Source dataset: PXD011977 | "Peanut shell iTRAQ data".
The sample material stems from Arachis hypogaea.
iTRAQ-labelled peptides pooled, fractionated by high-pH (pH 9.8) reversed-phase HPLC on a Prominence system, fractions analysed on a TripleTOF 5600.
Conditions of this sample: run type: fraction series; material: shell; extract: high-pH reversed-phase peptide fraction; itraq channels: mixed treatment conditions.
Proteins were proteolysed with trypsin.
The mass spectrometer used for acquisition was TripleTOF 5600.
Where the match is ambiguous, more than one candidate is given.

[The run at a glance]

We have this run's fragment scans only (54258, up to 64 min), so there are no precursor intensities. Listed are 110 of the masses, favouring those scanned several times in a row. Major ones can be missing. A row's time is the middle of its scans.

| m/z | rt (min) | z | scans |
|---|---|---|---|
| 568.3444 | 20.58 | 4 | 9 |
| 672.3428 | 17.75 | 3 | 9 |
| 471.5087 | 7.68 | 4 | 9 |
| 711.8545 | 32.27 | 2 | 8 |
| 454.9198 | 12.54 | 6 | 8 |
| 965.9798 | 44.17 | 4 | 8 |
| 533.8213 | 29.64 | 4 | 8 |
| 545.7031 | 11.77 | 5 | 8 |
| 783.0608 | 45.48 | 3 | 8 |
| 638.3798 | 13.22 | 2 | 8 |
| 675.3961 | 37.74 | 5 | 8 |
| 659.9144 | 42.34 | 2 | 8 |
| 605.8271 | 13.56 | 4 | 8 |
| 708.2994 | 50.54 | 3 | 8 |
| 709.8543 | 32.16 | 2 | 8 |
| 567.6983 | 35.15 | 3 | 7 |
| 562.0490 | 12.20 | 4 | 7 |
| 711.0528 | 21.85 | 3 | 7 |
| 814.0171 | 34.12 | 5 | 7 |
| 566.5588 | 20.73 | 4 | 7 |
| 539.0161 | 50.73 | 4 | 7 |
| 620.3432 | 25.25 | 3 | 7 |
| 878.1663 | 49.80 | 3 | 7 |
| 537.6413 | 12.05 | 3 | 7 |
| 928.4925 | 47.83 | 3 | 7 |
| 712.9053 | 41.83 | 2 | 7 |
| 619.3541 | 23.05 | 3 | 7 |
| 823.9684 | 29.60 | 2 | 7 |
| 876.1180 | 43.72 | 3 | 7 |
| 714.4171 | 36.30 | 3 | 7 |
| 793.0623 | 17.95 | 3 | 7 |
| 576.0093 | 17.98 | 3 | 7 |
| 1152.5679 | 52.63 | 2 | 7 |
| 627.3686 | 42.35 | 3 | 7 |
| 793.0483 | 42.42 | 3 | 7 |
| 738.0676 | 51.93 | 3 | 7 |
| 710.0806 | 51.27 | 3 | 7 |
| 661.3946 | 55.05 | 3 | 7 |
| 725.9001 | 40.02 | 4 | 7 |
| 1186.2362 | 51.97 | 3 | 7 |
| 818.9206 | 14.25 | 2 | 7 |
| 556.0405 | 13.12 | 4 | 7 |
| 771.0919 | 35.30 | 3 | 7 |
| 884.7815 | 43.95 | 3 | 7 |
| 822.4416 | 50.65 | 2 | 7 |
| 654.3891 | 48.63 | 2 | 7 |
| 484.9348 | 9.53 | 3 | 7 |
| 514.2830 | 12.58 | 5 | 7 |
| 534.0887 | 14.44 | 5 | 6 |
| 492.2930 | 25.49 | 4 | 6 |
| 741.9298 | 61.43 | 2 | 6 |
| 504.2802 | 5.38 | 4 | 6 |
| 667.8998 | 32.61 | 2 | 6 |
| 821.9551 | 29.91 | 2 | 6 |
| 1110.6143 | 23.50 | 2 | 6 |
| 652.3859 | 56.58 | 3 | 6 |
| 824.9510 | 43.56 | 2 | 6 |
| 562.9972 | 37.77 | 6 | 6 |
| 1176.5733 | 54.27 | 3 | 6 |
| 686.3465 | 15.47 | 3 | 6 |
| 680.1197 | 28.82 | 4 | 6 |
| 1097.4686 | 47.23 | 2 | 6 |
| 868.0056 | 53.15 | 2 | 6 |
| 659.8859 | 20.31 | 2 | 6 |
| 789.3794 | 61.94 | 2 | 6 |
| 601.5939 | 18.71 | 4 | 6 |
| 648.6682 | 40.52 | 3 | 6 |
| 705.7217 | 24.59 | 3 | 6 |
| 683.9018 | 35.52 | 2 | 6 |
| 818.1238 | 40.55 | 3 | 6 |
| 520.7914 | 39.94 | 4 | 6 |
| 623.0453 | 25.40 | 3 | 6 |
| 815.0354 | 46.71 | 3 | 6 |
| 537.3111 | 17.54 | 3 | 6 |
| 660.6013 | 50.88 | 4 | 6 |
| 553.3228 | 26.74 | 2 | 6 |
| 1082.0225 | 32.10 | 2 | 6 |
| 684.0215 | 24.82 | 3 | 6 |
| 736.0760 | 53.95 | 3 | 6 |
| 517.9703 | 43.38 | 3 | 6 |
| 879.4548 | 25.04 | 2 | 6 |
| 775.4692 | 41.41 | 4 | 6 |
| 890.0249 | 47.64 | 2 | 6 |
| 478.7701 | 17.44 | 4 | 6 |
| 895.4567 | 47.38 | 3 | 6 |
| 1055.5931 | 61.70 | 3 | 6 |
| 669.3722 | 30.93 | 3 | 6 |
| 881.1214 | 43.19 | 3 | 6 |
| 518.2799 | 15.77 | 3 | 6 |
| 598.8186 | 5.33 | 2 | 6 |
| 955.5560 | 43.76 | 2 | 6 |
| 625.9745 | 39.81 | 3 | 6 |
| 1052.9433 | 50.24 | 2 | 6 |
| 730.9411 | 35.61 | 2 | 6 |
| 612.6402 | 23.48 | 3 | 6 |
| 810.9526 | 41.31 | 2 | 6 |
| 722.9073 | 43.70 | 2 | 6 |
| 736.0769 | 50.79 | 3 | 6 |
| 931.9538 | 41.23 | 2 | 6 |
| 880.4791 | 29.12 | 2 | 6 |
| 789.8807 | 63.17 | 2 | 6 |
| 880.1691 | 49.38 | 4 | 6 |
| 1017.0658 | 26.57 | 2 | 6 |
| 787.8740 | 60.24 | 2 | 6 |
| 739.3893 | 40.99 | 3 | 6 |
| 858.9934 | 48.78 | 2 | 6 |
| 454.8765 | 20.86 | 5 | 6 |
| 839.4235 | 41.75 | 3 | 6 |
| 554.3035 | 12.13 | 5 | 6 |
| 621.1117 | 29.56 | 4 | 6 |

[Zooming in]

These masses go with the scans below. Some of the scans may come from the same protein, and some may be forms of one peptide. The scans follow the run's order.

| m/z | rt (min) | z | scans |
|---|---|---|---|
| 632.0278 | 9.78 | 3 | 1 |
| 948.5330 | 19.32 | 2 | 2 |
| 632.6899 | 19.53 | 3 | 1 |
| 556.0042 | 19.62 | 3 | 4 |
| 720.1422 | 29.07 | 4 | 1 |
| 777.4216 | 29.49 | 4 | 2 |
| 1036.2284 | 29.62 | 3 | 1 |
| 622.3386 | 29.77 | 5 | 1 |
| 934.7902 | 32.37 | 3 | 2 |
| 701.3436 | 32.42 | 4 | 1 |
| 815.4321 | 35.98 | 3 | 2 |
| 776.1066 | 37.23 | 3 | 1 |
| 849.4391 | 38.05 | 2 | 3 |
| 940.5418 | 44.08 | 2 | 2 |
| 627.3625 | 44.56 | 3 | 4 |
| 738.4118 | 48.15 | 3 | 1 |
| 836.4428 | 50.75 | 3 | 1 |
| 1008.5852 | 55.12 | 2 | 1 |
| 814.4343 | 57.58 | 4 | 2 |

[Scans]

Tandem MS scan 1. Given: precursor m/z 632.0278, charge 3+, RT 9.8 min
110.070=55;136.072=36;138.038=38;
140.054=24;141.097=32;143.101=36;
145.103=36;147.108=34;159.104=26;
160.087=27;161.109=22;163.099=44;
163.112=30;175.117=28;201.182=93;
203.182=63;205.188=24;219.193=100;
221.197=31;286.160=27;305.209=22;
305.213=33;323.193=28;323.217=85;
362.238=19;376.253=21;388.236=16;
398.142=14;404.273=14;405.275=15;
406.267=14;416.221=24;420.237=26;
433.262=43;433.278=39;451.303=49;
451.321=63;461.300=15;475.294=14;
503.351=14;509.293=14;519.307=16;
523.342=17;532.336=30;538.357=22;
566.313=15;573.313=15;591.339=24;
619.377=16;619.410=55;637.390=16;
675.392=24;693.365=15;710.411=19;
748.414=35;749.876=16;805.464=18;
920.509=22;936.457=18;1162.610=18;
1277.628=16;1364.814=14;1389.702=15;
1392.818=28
Assignments: 451.321 (y1); 619.410 (y3); 433.278 (b1); 532.336 (b2); 748.414 (b4); 920.509 (b6); 1162.610 (b8); 405.275 (a1); 305.213 (intact tag)
Sequences that fit:
- [iTRAQ8plex]-QVTDTAQNIPAK[iTRAQ8plex], probable, 90%
From: Arf-GAP domain-containing protein (Ahy_B08g092826, A0A444Y4L8)

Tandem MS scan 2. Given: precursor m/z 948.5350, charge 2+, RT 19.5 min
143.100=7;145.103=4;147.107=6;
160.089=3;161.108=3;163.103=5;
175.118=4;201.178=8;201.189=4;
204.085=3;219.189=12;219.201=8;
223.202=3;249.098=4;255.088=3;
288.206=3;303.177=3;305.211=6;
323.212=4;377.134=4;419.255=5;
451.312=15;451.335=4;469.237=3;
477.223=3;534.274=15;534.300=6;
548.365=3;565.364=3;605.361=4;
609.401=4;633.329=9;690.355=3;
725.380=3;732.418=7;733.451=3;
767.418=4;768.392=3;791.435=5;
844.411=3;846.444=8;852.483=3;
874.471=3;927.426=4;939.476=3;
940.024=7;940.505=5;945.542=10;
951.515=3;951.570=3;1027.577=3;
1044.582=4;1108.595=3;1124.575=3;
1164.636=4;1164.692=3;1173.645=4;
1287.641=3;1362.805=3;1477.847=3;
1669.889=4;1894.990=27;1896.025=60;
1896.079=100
Assignments: 451.312 (y1); 852.483 (y5); 1164.636 (y8); 1362.805 (y10); 419.255 (b1); 534.274 (b2); 732.418 (b4); 945.542 (b6); 1044.582 (b7); 1173.645 (b8); 1027.577 (b7-NH3); 605.361 (a3); 940.024 (precursor-NH3^2); 305.211 (intact tag)
Sequences that fit:
- [iTRAQ8plex]-NDVVNVVENASK[iTRAQ8plex], secure, 99%
From: MBD domain-containing protein (Ahy_A05g024608, A0A445D642)

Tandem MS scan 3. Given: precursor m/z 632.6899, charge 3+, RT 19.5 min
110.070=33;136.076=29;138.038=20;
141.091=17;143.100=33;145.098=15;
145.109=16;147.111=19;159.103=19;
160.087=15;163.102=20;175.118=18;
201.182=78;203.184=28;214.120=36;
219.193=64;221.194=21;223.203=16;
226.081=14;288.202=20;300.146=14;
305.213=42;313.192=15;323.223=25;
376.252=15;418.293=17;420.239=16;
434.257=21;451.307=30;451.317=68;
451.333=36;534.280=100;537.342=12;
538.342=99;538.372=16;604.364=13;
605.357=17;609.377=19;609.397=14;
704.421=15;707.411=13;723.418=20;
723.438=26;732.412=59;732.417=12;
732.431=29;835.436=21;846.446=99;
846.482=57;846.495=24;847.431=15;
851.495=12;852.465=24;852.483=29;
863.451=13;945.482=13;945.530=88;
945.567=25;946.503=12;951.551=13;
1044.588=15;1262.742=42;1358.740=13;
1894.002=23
The same neutral mass as scan 2, at another charge and at about the same time. Recurring here: scan 2's b2, b4, b6, b7, y1 and y5.
Assignments: 451.317 (y1); 538.342 (y2); 609.397 (y3); 723.438 (y4); 852.465 (y5); 951.551 (y6); 534.280 (b2); 732.417 (b4); 846.446 (b5); 945.530 (b6); 1044.588 (b7); 1358.740 (b10); 835.436 (y5-NH3); 605.357 (a3); 704.421 (a4); 305.213 (intact tag)
Sequences that fit:
- [iTRAQ8plex]-NDVVNVVENASK[iTRAQ8plex], secure, 98%
From: MBD domain-containing protein (Ahy_A05g024608, A0A445D642)

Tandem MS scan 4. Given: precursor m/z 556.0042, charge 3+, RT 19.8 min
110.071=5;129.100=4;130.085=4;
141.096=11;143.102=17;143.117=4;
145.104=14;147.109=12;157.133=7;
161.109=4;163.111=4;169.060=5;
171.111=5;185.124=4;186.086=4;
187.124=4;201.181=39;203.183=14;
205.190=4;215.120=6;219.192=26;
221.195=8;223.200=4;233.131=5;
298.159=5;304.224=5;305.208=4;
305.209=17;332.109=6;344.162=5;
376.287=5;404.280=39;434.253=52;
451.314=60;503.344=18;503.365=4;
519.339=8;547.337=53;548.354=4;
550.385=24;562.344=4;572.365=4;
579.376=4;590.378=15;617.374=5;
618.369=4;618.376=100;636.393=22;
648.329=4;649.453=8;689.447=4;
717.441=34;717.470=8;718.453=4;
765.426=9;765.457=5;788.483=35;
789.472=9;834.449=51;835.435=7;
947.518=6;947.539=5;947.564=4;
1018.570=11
Assignments: 451.314 (y1); 579.376 (y2); 636.393 (y3); 765.426 (y4); 434.253 (b1); 547.337 (b2); 618.376 (b3); 717.441 (b4); 788.483 (b5); 562.344 (y2-NH3); 519.339 (a2); 590.378 (a3); 689.447 (a4); 143.117 (AV-CO internal); 171.111 (AV internal); 186.086 (GQ internal); 305.209 (intact tag)
Sequences that fit:
- [iTRAQ8plex]-ELAVAIEGQK[iTRAQ8plex], secure, 99%
From: Valine--tRNA ligase, mitochondrial (Ahy_A10g047195, A0A445B1V1)

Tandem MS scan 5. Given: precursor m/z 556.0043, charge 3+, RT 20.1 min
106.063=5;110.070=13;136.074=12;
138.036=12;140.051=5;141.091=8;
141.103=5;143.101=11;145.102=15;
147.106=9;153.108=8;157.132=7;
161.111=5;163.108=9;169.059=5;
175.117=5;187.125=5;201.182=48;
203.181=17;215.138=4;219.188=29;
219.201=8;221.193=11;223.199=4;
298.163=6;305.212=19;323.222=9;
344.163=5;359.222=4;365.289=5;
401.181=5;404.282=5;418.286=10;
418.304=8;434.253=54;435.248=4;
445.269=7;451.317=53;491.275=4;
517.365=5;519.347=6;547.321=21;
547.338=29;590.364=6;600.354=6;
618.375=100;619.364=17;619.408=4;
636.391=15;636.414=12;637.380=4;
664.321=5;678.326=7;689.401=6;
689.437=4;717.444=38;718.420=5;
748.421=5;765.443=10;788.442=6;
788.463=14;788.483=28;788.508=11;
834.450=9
The same precursor as scan 4 and at about the same time. The peaks in common include scan 4's b1, b2, b3, b4, b5, y1, y3 and y4.
Assignments: 451.317 (y1); 636.391 (y3); 765.443 (y4); 434.253 (b1); 547.338 (b2); 618.375 (b3); 717.444 (b4); 788.483 (b5); 619.364 (y3-NH3); 748.421 (y4-NH3); 519.347 (a2); 305.212 (intact tag)
Sequences that fit:
- [iTRAQ8plex]-ELAVAIEGQK[iTRAQ8plex], secure, 99%
From: Valine--tRNA ligase, mitochondrial (Ahy_A10g047195, A0A445B1V1)

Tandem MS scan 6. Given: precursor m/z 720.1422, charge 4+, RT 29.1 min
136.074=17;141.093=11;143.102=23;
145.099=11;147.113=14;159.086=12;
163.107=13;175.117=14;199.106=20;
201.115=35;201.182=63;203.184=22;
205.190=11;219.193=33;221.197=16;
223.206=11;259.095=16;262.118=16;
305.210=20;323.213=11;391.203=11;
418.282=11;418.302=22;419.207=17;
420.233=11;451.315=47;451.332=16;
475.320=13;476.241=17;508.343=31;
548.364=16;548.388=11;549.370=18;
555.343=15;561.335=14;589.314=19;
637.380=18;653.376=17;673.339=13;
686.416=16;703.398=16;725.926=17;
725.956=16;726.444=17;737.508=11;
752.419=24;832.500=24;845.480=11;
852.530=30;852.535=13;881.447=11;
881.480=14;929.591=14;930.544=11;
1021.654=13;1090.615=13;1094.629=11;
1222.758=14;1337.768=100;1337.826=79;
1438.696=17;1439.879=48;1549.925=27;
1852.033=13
Assignments: 451.315 (y1); 508.343 (y2); 637.380 (y3); 752.419 (y4); 881.447 (y5); 737.508 (b1); 852.535 (b2); 555.343 (b5^2); 1222.758 (b6); 1337.768 (b7); 725.926 (b8^2); 1549.925 (b9); 832.500 (b10^2); 305.210 (intact tag)
Sequences that fit:
- [iTRAQ8plex]-K[iTRAQ8plex]N[Deamidated]SVALDIVNFGEEDEGK[iTRAQ8plex], secure, 98%
From: 26S proteasome non-ATPase regulatory subunit 4 homolog (Ahy_A01g003961, A0A445EUE2)

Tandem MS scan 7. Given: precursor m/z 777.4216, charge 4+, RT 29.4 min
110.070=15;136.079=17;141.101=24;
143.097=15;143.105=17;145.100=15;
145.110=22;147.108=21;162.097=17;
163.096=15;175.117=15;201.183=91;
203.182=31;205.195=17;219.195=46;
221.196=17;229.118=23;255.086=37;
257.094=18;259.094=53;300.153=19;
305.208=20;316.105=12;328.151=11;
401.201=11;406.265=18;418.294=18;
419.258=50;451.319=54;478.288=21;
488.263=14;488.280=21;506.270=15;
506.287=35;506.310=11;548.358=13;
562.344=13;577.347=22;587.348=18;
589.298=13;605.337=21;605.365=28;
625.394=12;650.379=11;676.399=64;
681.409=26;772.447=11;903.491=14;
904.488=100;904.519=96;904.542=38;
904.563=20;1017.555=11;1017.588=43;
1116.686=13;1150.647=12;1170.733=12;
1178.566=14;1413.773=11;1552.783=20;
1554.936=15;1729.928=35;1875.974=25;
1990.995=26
Assignments: 451.319 (y1); 681.409 (y3); 1170.733 (y5); 650.379 (y6^2); 1729.928 (y10); 1990.995 (y12); 419.258 (b1); 506.287 (b2); 605.365 (b3); 676.399 (b4); 904.519 (b6); 1017.588 (b7); 562.344 (y2-H2O); 548.358 (y4-H2O^2); 577.347 (y5-NH3^2); 488.280 (b2-H2O); 587.348 (b3-H2O); 772.447 (b5-NH3); 478.288 (a2)
Sequences that fit:
- [iTRAQ8plex]-NSVALDIVNFGEEDEGK[iTRAQ8plex]TEK[iTRAQ8plex], secure, 99%
From: 26S proteasome non-ATPase regulatory subunit 4 homolog (Ahy_A01g003961, A0A445EUE2)

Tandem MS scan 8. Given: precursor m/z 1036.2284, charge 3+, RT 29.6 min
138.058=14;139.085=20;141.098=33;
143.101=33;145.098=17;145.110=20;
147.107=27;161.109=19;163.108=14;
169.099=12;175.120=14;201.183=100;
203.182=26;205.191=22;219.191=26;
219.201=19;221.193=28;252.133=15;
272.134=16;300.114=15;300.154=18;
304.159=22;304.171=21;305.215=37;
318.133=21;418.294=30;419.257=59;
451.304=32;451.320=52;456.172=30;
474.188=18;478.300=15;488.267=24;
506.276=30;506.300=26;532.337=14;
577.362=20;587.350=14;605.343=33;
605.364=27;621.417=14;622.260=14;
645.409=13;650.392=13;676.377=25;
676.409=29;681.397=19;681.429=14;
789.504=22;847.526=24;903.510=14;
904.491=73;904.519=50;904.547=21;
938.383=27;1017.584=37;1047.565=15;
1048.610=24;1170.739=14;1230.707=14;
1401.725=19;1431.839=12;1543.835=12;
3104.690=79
Same neutral mass as scan 7, at another charge and at about the same time. Recurring here: scan 7's b1, b3, b7, y1, y3, y5 and y6^2.
Assignments: 451.320 (y1); 681.397 (y3); 1170.739 (y5); 650.392 (y6^2); 1543.835 (y8); 419.257 (b1); 605.364 (b3); 904.491 (b6); 1017.584 (b7); 1230.707 (b9); 587.350 (b3-H2O); 478.300 (a2); 577.362 (a3); 300.154 (ALD internal); 305.215 (intact tag)
Sequences that fit:
- [iTRAQ8plex]-NSVALDIVNFGEEDEGK[iTRAQ8plex]TEK[iTRAQ8plex], secure, 99%
From: 26S proteasome non-ATPase regulatory subunit 4 homolog (Ahy_A01g003961, A0A445EUE2)

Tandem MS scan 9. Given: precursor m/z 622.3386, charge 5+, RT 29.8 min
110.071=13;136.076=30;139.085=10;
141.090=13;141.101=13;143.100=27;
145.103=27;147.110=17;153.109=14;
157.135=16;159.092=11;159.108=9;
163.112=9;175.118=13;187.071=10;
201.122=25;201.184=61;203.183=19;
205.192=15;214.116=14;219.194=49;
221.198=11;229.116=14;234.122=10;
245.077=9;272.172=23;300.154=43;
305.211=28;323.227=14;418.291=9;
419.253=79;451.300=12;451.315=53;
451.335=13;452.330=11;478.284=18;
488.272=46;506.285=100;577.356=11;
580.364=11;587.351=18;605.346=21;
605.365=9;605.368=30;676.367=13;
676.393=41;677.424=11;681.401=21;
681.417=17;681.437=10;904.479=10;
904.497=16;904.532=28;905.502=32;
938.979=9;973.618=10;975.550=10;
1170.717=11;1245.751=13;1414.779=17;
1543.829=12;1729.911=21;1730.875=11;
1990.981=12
Assignments: 451.315 (y1); 580.364 (y2); 681.401 (y3); 1170.717 (y5); 1414.779 (y7); 1543.829 (y8); 1729.911 (y10); 938.979 (y11^2); 1990.981 (y12); 419.253 (b1); 506.285 (b2); 605.365 (b3); 676.393 (b4); 904.497 (b6); 488.272 (b2-H2O); 587.351 (b3-H2O); 478.284 (a2); 577.356 (a3); 300.154 (ALD internal); 305.211 (intact tag); 905.502 (b6+i)
Sequences that fit:
- [iTRAQ8plex]-NSVALDIVNFGEEDEGK[iTRAQ8plex]TEK[iTRAQ8plex] isolated at M+1, probable, 85%
- [iTRAQ8plex]-NSVALDIVN[Deamidated]FGEEDEGK[iTRAQ8plex]TEK[iTRAQ8plex], outside chance, 10%
A deamidated peptide is hard to tell from a heavier isotope of the unmodified one.
From: 26S proteasome non-ATPase regulatory subunit 4 homolog (Ahy_A01g003961, A0A445EUE2)

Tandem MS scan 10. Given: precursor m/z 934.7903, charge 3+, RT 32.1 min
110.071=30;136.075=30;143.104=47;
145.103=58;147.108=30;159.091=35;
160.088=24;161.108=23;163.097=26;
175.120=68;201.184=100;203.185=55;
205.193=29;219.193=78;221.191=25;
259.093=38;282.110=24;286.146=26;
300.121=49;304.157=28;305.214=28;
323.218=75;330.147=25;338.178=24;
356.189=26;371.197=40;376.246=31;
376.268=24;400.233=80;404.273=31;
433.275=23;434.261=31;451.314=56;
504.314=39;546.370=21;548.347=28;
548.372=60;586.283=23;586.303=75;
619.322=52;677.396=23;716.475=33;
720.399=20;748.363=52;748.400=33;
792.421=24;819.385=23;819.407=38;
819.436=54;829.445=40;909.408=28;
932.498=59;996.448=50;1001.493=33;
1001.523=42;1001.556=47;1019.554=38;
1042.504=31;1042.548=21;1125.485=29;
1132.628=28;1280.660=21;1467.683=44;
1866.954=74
Assignments: 175.120 (y1); 338.178 (y2); 909.408 (y8); 996.448 (y9); 1125.485 (y10); 376.246 (b1); 504.314 (b2); 819.407 (b5); 932.498 (b6); 1132.628 (b8); 1001.523 (b7-H2O); 136.075 (imm(Y))
Sequences that fit:
- [iTRAQ8plex]-AQDEALSLFPSDVESGSNQANYR, probable, 90%
From: HECT-type E3 ubiquitin transferase (Ahy_B07g086471, A0A444Y9S2)

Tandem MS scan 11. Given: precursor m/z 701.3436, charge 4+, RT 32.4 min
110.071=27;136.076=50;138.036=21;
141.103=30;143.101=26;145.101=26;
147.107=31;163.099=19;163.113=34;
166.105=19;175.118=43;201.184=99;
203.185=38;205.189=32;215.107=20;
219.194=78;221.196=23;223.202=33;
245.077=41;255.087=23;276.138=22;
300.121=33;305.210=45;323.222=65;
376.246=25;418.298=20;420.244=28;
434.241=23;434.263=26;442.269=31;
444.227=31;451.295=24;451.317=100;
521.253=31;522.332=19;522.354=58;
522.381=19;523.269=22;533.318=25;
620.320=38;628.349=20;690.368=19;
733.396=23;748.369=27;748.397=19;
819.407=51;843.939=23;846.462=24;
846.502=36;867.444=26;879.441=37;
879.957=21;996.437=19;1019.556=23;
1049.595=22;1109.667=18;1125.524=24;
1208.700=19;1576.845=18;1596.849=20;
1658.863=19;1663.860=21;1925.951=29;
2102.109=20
The same neutral mass as scan 10, at another charge and at about the same time. Shared peaks include scan 10's b1, b5, y1 and y9.
Assignments: 175.118 (y1); 996.437 (y9); 376.246 (b1); 748.369 (b4); 819.407 (b5); 136.076 (imm(Y)); 305.210 (intact tag)
Sequences that fit:
- [iTRAQ8plex]-AQDEALSLFPSDVESGSNQANYR, probable, 90%
From: HECT-type E3 ubiquitin transferase (Ahy_B07g086471, A0A444Y9S2)

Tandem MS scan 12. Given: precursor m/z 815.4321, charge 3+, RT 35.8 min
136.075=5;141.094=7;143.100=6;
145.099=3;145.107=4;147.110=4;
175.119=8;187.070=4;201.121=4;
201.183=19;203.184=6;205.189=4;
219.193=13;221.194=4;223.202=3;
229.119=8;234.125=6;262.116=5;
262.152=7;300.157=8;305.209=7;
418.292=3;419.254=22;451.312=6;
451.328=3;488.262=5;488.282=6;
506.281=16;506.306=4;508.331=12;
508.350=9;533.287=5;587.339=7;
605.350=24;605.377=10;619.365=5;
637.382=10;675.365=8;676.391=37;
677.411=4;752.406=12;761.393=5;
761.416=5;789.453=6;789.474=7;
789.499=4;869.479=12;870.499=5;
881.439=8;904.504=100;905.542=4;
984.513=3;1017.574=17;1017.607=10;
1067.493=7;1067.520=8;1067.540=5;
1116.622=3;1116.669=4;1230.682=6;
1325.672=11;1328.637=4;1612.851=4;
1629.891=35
Compared with scan 7, the neutral mass is about 662.38 Da lighter. Recurring here: that scan's b1, b2, b3, b4, b6, b7 and y1. Shifted by that mass: scan 7's y12 to 1328.637 (y9 here).
Assignments: 451.312 (y1); 508.331 (y2); 637.382 (y3); 752.406 (y4); 881.439 (y5); 1067.520 (y7); 1328.637 (y9); 419.254 (b1); 506.281 (b2); 605.350 (b3); 676.391 (b4); 789.474 (b5); 904.504 (b6); 1017.574 (b7); 1116.669 (b8); 1230.682 (b9); 619.365 (y3-H2O); 488.282 (b2-H2O); 587.339 (b3-H2O); 187.070 (GE internal); 201.121 (LD-CO internal); 229.119 (LD internal); 234.125 (NF-CO internal); 262.116 (NF internal); 305.209 (intact tag)
Sequences that fit:
- [iTRAQ8plex]-NSVALDIVNFGEEDEGK[iTRAQ8plex], secure, 99%
From: 26S proteasome non-ATPase regulatory subunit 4 homolog (Ahy_A01g003961, A0A445EUE2)

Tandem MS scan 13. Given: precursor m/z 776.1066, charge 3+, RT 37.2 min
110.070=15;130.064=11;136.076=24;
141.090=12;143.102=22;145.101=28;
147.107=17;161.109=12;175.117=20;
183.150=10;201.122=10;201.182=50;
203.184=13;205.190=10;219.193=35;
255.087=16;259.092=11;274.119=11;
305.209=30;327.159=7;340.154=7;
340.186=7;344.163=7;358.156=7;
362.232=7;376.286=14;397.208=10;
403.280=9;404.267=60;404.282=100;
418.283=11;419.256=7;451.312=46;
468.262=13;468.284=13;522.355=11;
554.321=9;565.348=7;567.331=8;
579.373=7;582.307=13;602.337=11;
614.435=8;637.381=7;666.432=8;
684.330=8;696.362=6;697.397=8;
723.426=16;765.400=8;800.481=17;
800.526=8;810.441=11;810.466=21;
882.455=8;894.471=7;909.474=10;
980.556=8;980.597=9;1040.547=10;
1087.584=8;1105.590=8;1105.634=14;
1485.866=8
Assignments: 451.312 (y1); 579.373 (y2); 723.426 (y4); 810.466 (y5); 980.556 (y7); 404.282 (b1); 800.481 (b5); 1105.634 (b8); 376.286 (a1); 340.186 (PLE internal); 397.208 (PLEG internal); 305.209 (intact tag)
Sequences that fit:
- [iTRAQ8plex]-VPLEGFSALQGISGSQK[iTRAQ8plex], secure, 99%
From: HECT-type E3 ubiquitin transferase (Ahy_B07g086471, A0A444Y9S2)

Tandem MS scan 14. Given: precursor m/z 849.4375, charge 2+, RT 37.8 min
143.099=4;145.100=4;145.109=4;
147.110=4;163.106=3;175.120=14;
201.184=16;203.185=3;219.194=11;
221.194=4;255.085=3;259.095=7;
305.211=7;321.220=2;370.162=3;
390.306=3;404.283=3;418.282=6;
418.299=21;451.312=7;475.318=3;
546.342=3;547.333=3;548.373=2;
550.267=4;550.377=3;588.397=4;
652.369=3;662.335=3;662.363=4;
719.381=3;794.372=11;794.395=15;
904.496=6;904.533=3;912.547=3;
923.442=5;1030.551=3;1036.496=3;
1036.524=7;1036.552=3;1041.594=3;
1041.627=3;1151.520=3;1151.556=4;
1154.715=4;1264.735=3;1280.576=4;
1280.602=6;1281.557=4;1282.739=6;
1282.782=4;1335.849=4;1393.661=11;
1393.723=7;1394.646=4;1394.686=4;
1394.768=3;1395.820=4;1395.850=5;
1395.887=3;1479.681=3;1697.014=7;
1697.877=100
Assignments: 175.120 (y1); 550.267 (y4); 794.372 (y6); 923.442 (y7); 1036.496 (y8); 1151.520 (y9); 1280.576 (y10); 418.299 (b1); 547.333 (b2); 662.363 (b3); 904.496 (b5); 390.306 (a1); 305.211 (intact tag)
Sequences that fit:
- [iTRAQ8plex]-IEDLEPFYPDR, secure, 99%
From: signal-recognition-particle GTPase (Ahy_A06g028200, A0A445CQH2)

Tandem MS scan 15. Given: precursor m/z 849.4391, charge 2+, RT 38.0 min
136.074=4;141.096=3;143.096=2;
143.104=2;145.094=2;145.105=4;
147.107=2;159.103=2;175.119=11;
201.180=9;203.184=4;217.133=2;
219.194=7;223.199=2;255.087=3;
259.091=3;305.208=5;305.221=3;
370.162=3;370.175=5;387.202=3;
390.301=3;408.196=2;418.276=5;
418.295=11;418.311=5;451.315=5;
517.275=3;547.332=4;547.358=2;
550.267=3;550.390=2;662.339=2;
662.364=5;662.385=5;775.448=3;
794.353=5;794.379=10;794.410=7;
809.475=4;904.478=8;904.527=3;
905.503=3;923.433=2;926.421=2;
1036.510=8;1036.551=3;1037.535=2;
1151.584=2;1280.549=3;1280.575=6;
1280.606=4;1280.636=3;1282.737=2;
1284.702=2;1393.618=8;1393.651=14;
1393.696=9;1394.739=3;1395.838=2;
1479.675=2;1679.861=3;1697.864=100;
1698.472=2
The same precursor as scan 14 and at about the same time. Shared peaks include that scan's b3, b5, y1, y4, y6, y7, y8 and y10.
Assignments: 175.119 (y1); 387.202 (y3); 550.267 (y4); 794.379 (y6); 923.433 (y7); 1036.510 (y8); 1280.575 (y10); 418.295 (b1); 547.332 (b2); 662.364 (b3); 775.448 (b4); 904.478 (b5); 370.175 (y3-NH3); 390.301 (a1); 1697.864 (precursor); 136.074 (imm(Y))
Sequences that fit:
- [iTRAQ8plex]-IEDLEPFYPDR, secure, 99%
From: signal-recognition-particle GTPase (Ahy_A06g028200, A0A445CQH2)

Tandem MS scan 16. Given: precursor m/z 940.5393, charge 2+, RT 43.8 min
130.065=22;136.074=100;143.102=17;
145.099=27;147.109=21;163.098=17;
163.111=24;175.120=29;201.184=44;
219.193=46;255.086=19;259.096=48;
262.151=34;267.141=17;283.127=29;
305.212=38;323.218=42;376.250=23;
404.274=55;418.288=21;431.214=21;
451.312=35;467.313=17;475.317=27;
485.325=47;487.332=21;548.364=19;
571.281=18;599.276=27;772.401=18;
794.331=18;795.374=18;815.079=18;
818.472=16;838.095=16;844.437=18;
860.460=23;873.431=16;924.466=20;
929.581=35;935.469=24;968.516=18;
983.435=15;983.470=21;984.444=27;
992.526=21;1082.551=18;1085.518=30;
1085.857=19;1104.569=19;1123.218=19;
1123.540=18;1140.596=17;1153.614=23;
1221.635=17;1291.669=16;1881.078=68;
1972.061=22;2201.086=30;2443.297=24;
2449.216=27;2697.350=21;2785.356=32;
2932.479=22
Assignments: 451.312 (y1); 376.250 (b1); 475.317 (b2); 1153.614 (b8); 548.364 (a3); 136.074 (imm(Y)); 305.212 (intact tag)
Sequences that fit:
- [iTRAQ8plex]-AVTEAFVMLYK[iTRAQ8plex], probable, 90%
From: Valine--tRNA ligase, mitochondrial (Ahy_A10g047195, A0A445B1V1)

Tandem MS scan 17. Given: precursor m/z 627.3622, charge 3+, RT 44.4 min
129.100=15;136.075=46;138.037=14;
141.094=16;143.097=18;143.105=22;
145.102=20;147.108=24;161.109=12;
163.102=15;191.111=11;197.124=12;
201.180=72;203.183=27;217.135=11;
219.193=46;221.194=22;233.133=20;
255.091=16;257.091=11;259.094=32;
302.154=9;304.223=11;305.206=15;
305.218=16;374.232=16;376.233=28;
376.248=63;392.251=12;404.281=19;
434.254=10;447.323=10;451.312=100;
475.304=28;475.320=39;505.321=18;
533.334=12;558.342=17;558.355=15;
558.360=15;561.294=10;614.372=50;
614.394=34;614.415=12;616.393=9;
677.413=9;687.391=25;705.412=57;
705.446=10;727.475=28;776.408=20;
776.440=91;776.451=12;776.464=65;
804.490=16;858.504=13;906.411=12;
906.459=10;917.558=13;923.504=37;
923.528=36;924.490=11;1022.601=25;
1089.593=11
Same neutral mass as scan 16, at another charge. Shared peaks include scan 16's b1, b2 and y1.
Assignments: 451.312 (y1); 614.372 (y2); 727.475 (y3); 858.504 (y4); 376.248 (b1); 475.320 (b2); 705.412 (b4); 776.440 (b5); 923.504 (b6); 1022.601 (b7); 558.355 (b3-H2O); 687.391 (b4-H2O); 447.323 (a2); 677.413 (a4); 136.075 (imm(Y))
Sequences that fit:
- [iTRAQ8plex]-AVTEAFVMLYK[iTRAQ8plex], secure, 99%
From: Valine--tRNA ligase, mitochondrial (Ahy_A10g047195, A0A445B1V1)

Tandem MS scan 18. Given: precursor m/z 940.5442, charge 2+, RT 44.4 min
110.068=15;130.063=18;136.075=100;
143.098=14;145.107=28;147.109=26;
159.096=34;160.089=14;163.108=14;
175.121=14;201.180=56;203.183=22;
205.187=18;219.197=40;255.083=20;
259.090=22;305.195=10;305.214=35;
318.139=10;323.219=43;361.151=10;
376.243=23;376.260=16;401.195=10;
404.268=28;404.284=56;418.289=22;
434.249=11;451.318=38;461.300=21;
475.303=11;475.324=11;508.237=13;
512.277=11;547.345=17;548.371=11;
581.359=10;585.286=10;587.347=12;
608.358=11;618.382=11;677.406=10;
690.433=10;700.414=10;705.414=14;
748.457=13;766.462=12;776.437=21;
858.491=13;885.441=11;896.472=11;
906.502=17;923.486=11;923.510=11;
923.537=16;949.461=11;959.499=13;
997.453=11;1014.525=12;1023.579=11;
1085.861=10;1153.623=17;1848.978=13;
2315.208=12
The same neutral mass as scan 17, in a different charge state and at about the same time. The peaks in common include scan 17's b1, b2, b4, b5, b6, y1 and y4.
Assignments: 451.318 (y1); 858.491 (y4); 376.243 (b1); 475.324 (b2); 705.414 (b4); 776.437 (b5); 923.510 (b6); 1153.623 (b8); 548.371 (a3); 136.075 (imm(Y)); 305.214 (intact tag)
Sequences that fit:
- [iTRAQ8plex]-AVTEAFVMLYK[iTRAQ8plex], secure, 99%
From: Valine--tRNA ligase, mitochondrial (Ahy_A10g047195, A0A445B1V1)

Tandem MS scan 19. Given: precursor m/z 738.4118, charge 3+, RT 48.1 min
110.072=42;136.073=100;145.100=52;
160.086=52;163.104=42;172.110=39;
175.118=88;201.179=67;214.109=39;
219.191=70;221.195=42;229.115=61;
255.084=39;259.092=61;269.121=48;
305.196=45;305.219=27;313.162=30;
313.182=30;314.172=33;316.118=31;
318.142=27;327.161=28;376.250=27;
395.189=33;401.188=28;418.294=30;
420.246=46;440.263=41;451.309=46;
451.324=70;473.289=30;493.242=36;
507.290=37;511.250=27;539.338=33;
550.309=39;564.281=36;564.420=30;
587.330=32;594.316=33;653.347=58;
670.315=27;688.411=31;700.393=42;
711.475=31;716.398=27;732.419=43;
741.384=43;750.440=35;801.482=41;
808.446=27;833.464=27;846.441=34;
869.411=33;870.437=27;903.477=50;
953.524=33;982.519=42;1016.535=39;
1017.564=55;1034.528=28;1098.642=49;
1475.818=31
Assignments: 175.118 (y1); 420.246 (b1); 1017.564 (b6); 587.330 (b8^2); 1098.642 (b7-H2O); 732.419 (precursor-H2O^3); 110.072 (imm(H))
Sequences that fit:
- [iTRAQ8plex]-DIHLSFVGHSMGNLIIR, probable, 90%
From: DUF676 domain-containing protein (Ahy_A10g050744, A0A445BAD6)

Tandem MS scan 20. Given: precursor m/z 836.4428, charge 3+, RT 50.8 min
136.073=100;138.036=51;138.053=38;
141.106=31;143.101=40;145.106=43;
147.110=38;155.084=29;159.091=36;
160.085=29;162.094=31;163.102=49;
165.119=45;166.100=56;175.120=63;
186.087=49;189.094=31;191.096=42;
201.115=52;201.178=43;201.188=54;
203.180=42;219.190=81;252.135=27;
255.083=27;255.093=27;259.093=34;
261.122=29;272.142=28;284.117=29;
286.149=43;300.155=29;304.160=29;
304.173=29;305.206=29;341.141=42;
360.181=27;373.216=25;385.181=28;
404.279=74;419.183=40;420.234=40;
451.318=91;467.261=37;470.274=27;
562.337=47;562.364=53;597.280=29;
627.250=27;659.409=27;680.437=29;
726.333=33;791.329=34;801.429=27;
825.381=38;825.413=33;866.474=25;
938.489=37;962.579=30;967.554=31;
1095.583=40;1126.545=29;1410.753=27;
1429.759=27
Assignments: 175.120 (y1); 597.280 (y5); 726.333 (y6); 825.381 (y7); 938.489 (y8); 1126.545 (y10); 404.279 (b1); 659.409 (b4); 967.554 (b7)
Sequences that fit:
- [iTRAQ8plex]-VTGPPPNEATISTIVEMGFSR, probable, 90%
From: HECT-type E3 ubiquitin transferase (Ahy_B07g086471, A0A444Y9S2)

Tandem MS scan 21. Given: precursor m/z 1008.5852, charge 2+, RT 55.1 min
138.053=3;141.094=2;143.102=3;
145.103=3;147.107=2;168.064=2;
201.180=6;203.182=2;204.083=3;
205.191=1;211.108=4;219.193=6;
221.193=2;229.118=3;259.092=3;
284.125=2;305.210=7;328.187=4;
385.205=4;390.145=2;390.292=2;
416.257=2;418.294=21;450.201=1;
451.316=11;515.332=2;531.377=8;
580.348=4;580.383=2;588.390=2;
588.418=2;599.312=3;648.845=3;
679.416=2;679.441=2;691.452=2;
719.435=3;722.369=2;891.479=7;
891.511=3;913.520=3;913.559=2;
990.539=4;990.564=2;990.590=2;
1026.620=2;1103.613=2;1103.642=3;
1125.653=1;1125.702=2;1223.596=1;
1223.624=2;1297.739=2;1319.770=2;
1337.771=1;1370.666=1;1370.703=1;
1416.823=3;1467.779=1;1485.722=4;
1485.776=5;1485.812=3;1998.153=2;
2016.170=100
Assignments: 451.316 (y1); 679.441 (y3); 913.520 (y5); 1026.620 (y6); 1125.702 (y7); 1297.739 (y9); 1485.776 (y11); 418.294 (b1); 531.377 (b2); 719.435 (b4); 891.479 (b6); 990.564 (b7); 1103.642 (b8); 1467.779 (y11-H2O); 2016.170 (precursor); 328.187 (DVL internal); 385.205 (GDVL internal); 305.210 (intact tag)
Sequences that fit:
- [iTRAQ8plex]-ILGMGDVLSFVEK[iTRAQ8plex], secure, 99%
From: signal-recognition-particle GTPase (Ahy_A06g028200, A0A445CQH2)

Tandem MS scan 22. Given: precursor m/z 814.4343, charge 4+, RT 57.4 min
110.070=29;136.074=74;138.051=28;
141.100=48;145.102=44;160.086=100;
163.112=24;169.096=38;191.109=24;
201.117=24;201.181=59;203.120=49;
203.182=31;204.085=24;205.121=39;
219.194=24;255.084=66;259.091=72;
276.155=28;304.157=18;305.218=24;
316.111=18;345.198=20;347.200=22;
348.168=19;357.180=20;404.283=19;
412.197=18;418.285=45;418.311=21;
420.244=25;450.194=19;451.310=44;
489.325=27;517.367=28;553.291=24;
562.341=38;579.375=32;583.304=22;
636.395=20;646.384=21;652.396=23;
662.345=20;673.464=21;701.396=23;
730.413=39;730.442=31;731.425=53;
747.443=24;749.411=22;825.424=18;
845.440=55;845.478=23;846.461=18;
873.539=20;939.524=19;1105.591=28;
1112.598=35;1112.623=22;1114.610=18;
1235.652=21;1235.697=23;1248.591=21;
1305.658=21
Assignments: 451.310 (y1); 579.375 (y2); 517.367 (b2); 747.443 (b4); 1305.658 (b10); 562.341 (y2-NH3)
Sequences that fit:
- [iTRAQ8plex]-IVETAGDDEALLFEALNVNDEIQK[iTRAQ8plex], uncertain, 60%
- another sequence or form, uncertain, 40%
From: TOM1-like protein (Ahy_B05g078716, A0A444Z7S9), if the peptide is right

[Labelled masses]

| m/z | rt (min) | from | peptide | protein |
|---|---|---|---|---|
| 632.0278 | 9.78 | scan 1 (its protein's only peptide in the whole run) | [iTRAQ8plex]-QVTDTAQNIPAK[iTRAQ8plex] | Arf-GAP domain-containing protein (A0A444Y4L8) (rests on one peptide) |
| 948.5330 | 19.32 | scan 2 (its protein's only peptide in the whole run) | [iTRAQ8plex]-NDVVNVVENASK[iTRAQ8plex] | MBD domain-containing protein (A0A445D642) (rests on one peptide) |
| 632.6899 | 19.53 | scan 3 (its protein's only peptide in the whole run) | [iTRAQ8plex]-NDVVNVVENASK[iTRAQ8plex] | MBD domain-containing protein (A0A445D642) (rests on one peptide) |
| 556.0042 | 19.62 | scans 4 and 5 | [iTRAQ8plex]-ELAVAIEGQK[iTRAQ8plex] | Valine--tRNA ligase, mitochondrial (A0A445B1V1) |
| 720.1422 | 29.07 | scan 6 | [iTRAQ8plex]-K[iTRAQ8plex]N[Deamidated]SVALDIVNFGEEDEGK[iTRAQ8plex] | 26S proteasome non-ATPase regulatory subunit 4 homolog (A0A445EUE2) |
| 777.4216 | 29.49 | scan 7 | [iTRAQ8plex]-NSVALDIVNFGEEDEGK[iTRAQ8plex]TEK[iTRAQ8plex] | 26S proteasome non-ATPase regulatory subunit 4 homolog (A0A445EUE2) |
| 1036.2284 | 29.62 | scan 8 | [iTRAQ8plex]-NSVALDIVNFGEEDEGK[iTRAQ8plex]TEK[iTRAQ8plex] | 26S proteasome non-ATPase regulatory subunit 4 homolog (A0A445EUE2) |
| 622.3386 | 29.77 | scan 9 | [iTRAQ8plex]-NSVALDIVNFGEEDEGK[iTRAQ8plex]TEK[iTRAQ8plex] isolated at M+1 | 26S proteasome non-ATPase regulatory subunit 4 homolog (A0A445EUE2) |
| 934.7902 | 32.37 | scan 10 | [iTRAQ8plex]-AQDEALSLFPSDVESGSNQANYR | HECT-type E3 ubiquitin transferase (A0A444Y9S2) |
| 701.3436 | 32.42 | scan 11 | [iTRAQ8plex]-AQDEALSLFPSDVESGSNQANYR | HECT-type E3 ubiquitin transferase (A0A444Y9S2) |
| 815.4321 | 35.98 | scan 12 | [iTRAQ8plex]-NSVALDIVNFGEEDEGK[iTRAQ8plex] | 26S proteasome non-ATPase regulatory subunit 4 homolog (A0A445EUE2) |
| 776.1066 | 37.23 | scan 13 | [iTRAQ8plex]-VPLEGFSALQGISGSQK[iTRAQ8plex] | HECT-type E3 ubiquitin transferase (A0A444Y9S2) |
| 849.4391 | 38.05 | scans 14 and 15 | [iTRAQ8plex]-IEDLEPFYPDR | signal-recognition-particle GTPase (A0A445CQH2) |
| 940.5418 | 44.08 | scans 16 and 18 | [iTRAQ8plex]-AVTEAFVMLYK[iTRAQ8plex] | Valine--tRNA ligase, mitochondrial (A0A445B1V1) |
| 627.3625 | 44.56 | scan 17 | [iTRAQ8plex]-AVTEAFVMLYK[iTRAQ8plex] | Valine--tRNA ligase, mitochondrial (A0A445B1V1) |
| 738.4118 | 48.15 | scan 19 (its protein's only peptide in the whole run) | [iTRAQ8plex]-DIHLSFVGHSMGNLIIR | DUF676 domain-containing protein (A0A445BAD6) (rests on one peptide) |
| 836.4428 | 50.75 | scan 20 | [iTRAQ8plex]-VTGPPPNEATISTIVEMGFSR | HECT-type E3 ubiquitin transferase (A0A444Y9S2) |
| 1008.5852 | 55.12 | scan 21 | [iTRAQ8plex]-ILGMGDVLSFVEK[iTRAQ8plex] | signal-recognition-particle GTPase (A0A445CQH2) |
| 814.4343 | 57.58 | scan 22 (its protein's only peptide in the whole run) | [iTRAQ8plex]-IVETAGDDEALLFEALNVNDEIQK[iTRAQ8plex] (uncertain) | TOM1-like protein (A0A444Z7S9), if the peptide is right (rests on one peptide) |

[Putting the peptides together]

- Scans 4, 5, 16, 17 and 18: 2 peptides of Valine--tRNA ligase, mitochondrial (Ahy_A10g047195, A0A445B1V1). These scans cover residues 240-250 and 684-693 of its 1047 residues.
- Scans 6, 7, 8, 9 and 12: 3 peptides of 26S proteasome non-ATPase regulatory subunit 4 homolog (Ahy_A01g003961, A0A445EUE2). These scans cover residues 134-154 of its 406 residues.
- Scans 10, 11, 13 and 20: 3 peptides of HECT-type E3 ubiquitin transferase (Ahy_B07g086471, A0A444Y9S2). These scans cover residues 206-228, 1300-1320 and 3593-3609 of its 3661 residues.
- Scans 14, 15 and 21: 2 peptides of signal-recognition-particle GTPase (Ahy_A06g028200, A0A445CQH2). These scans cover residues 370-380 and 385-397 of its 691 residues.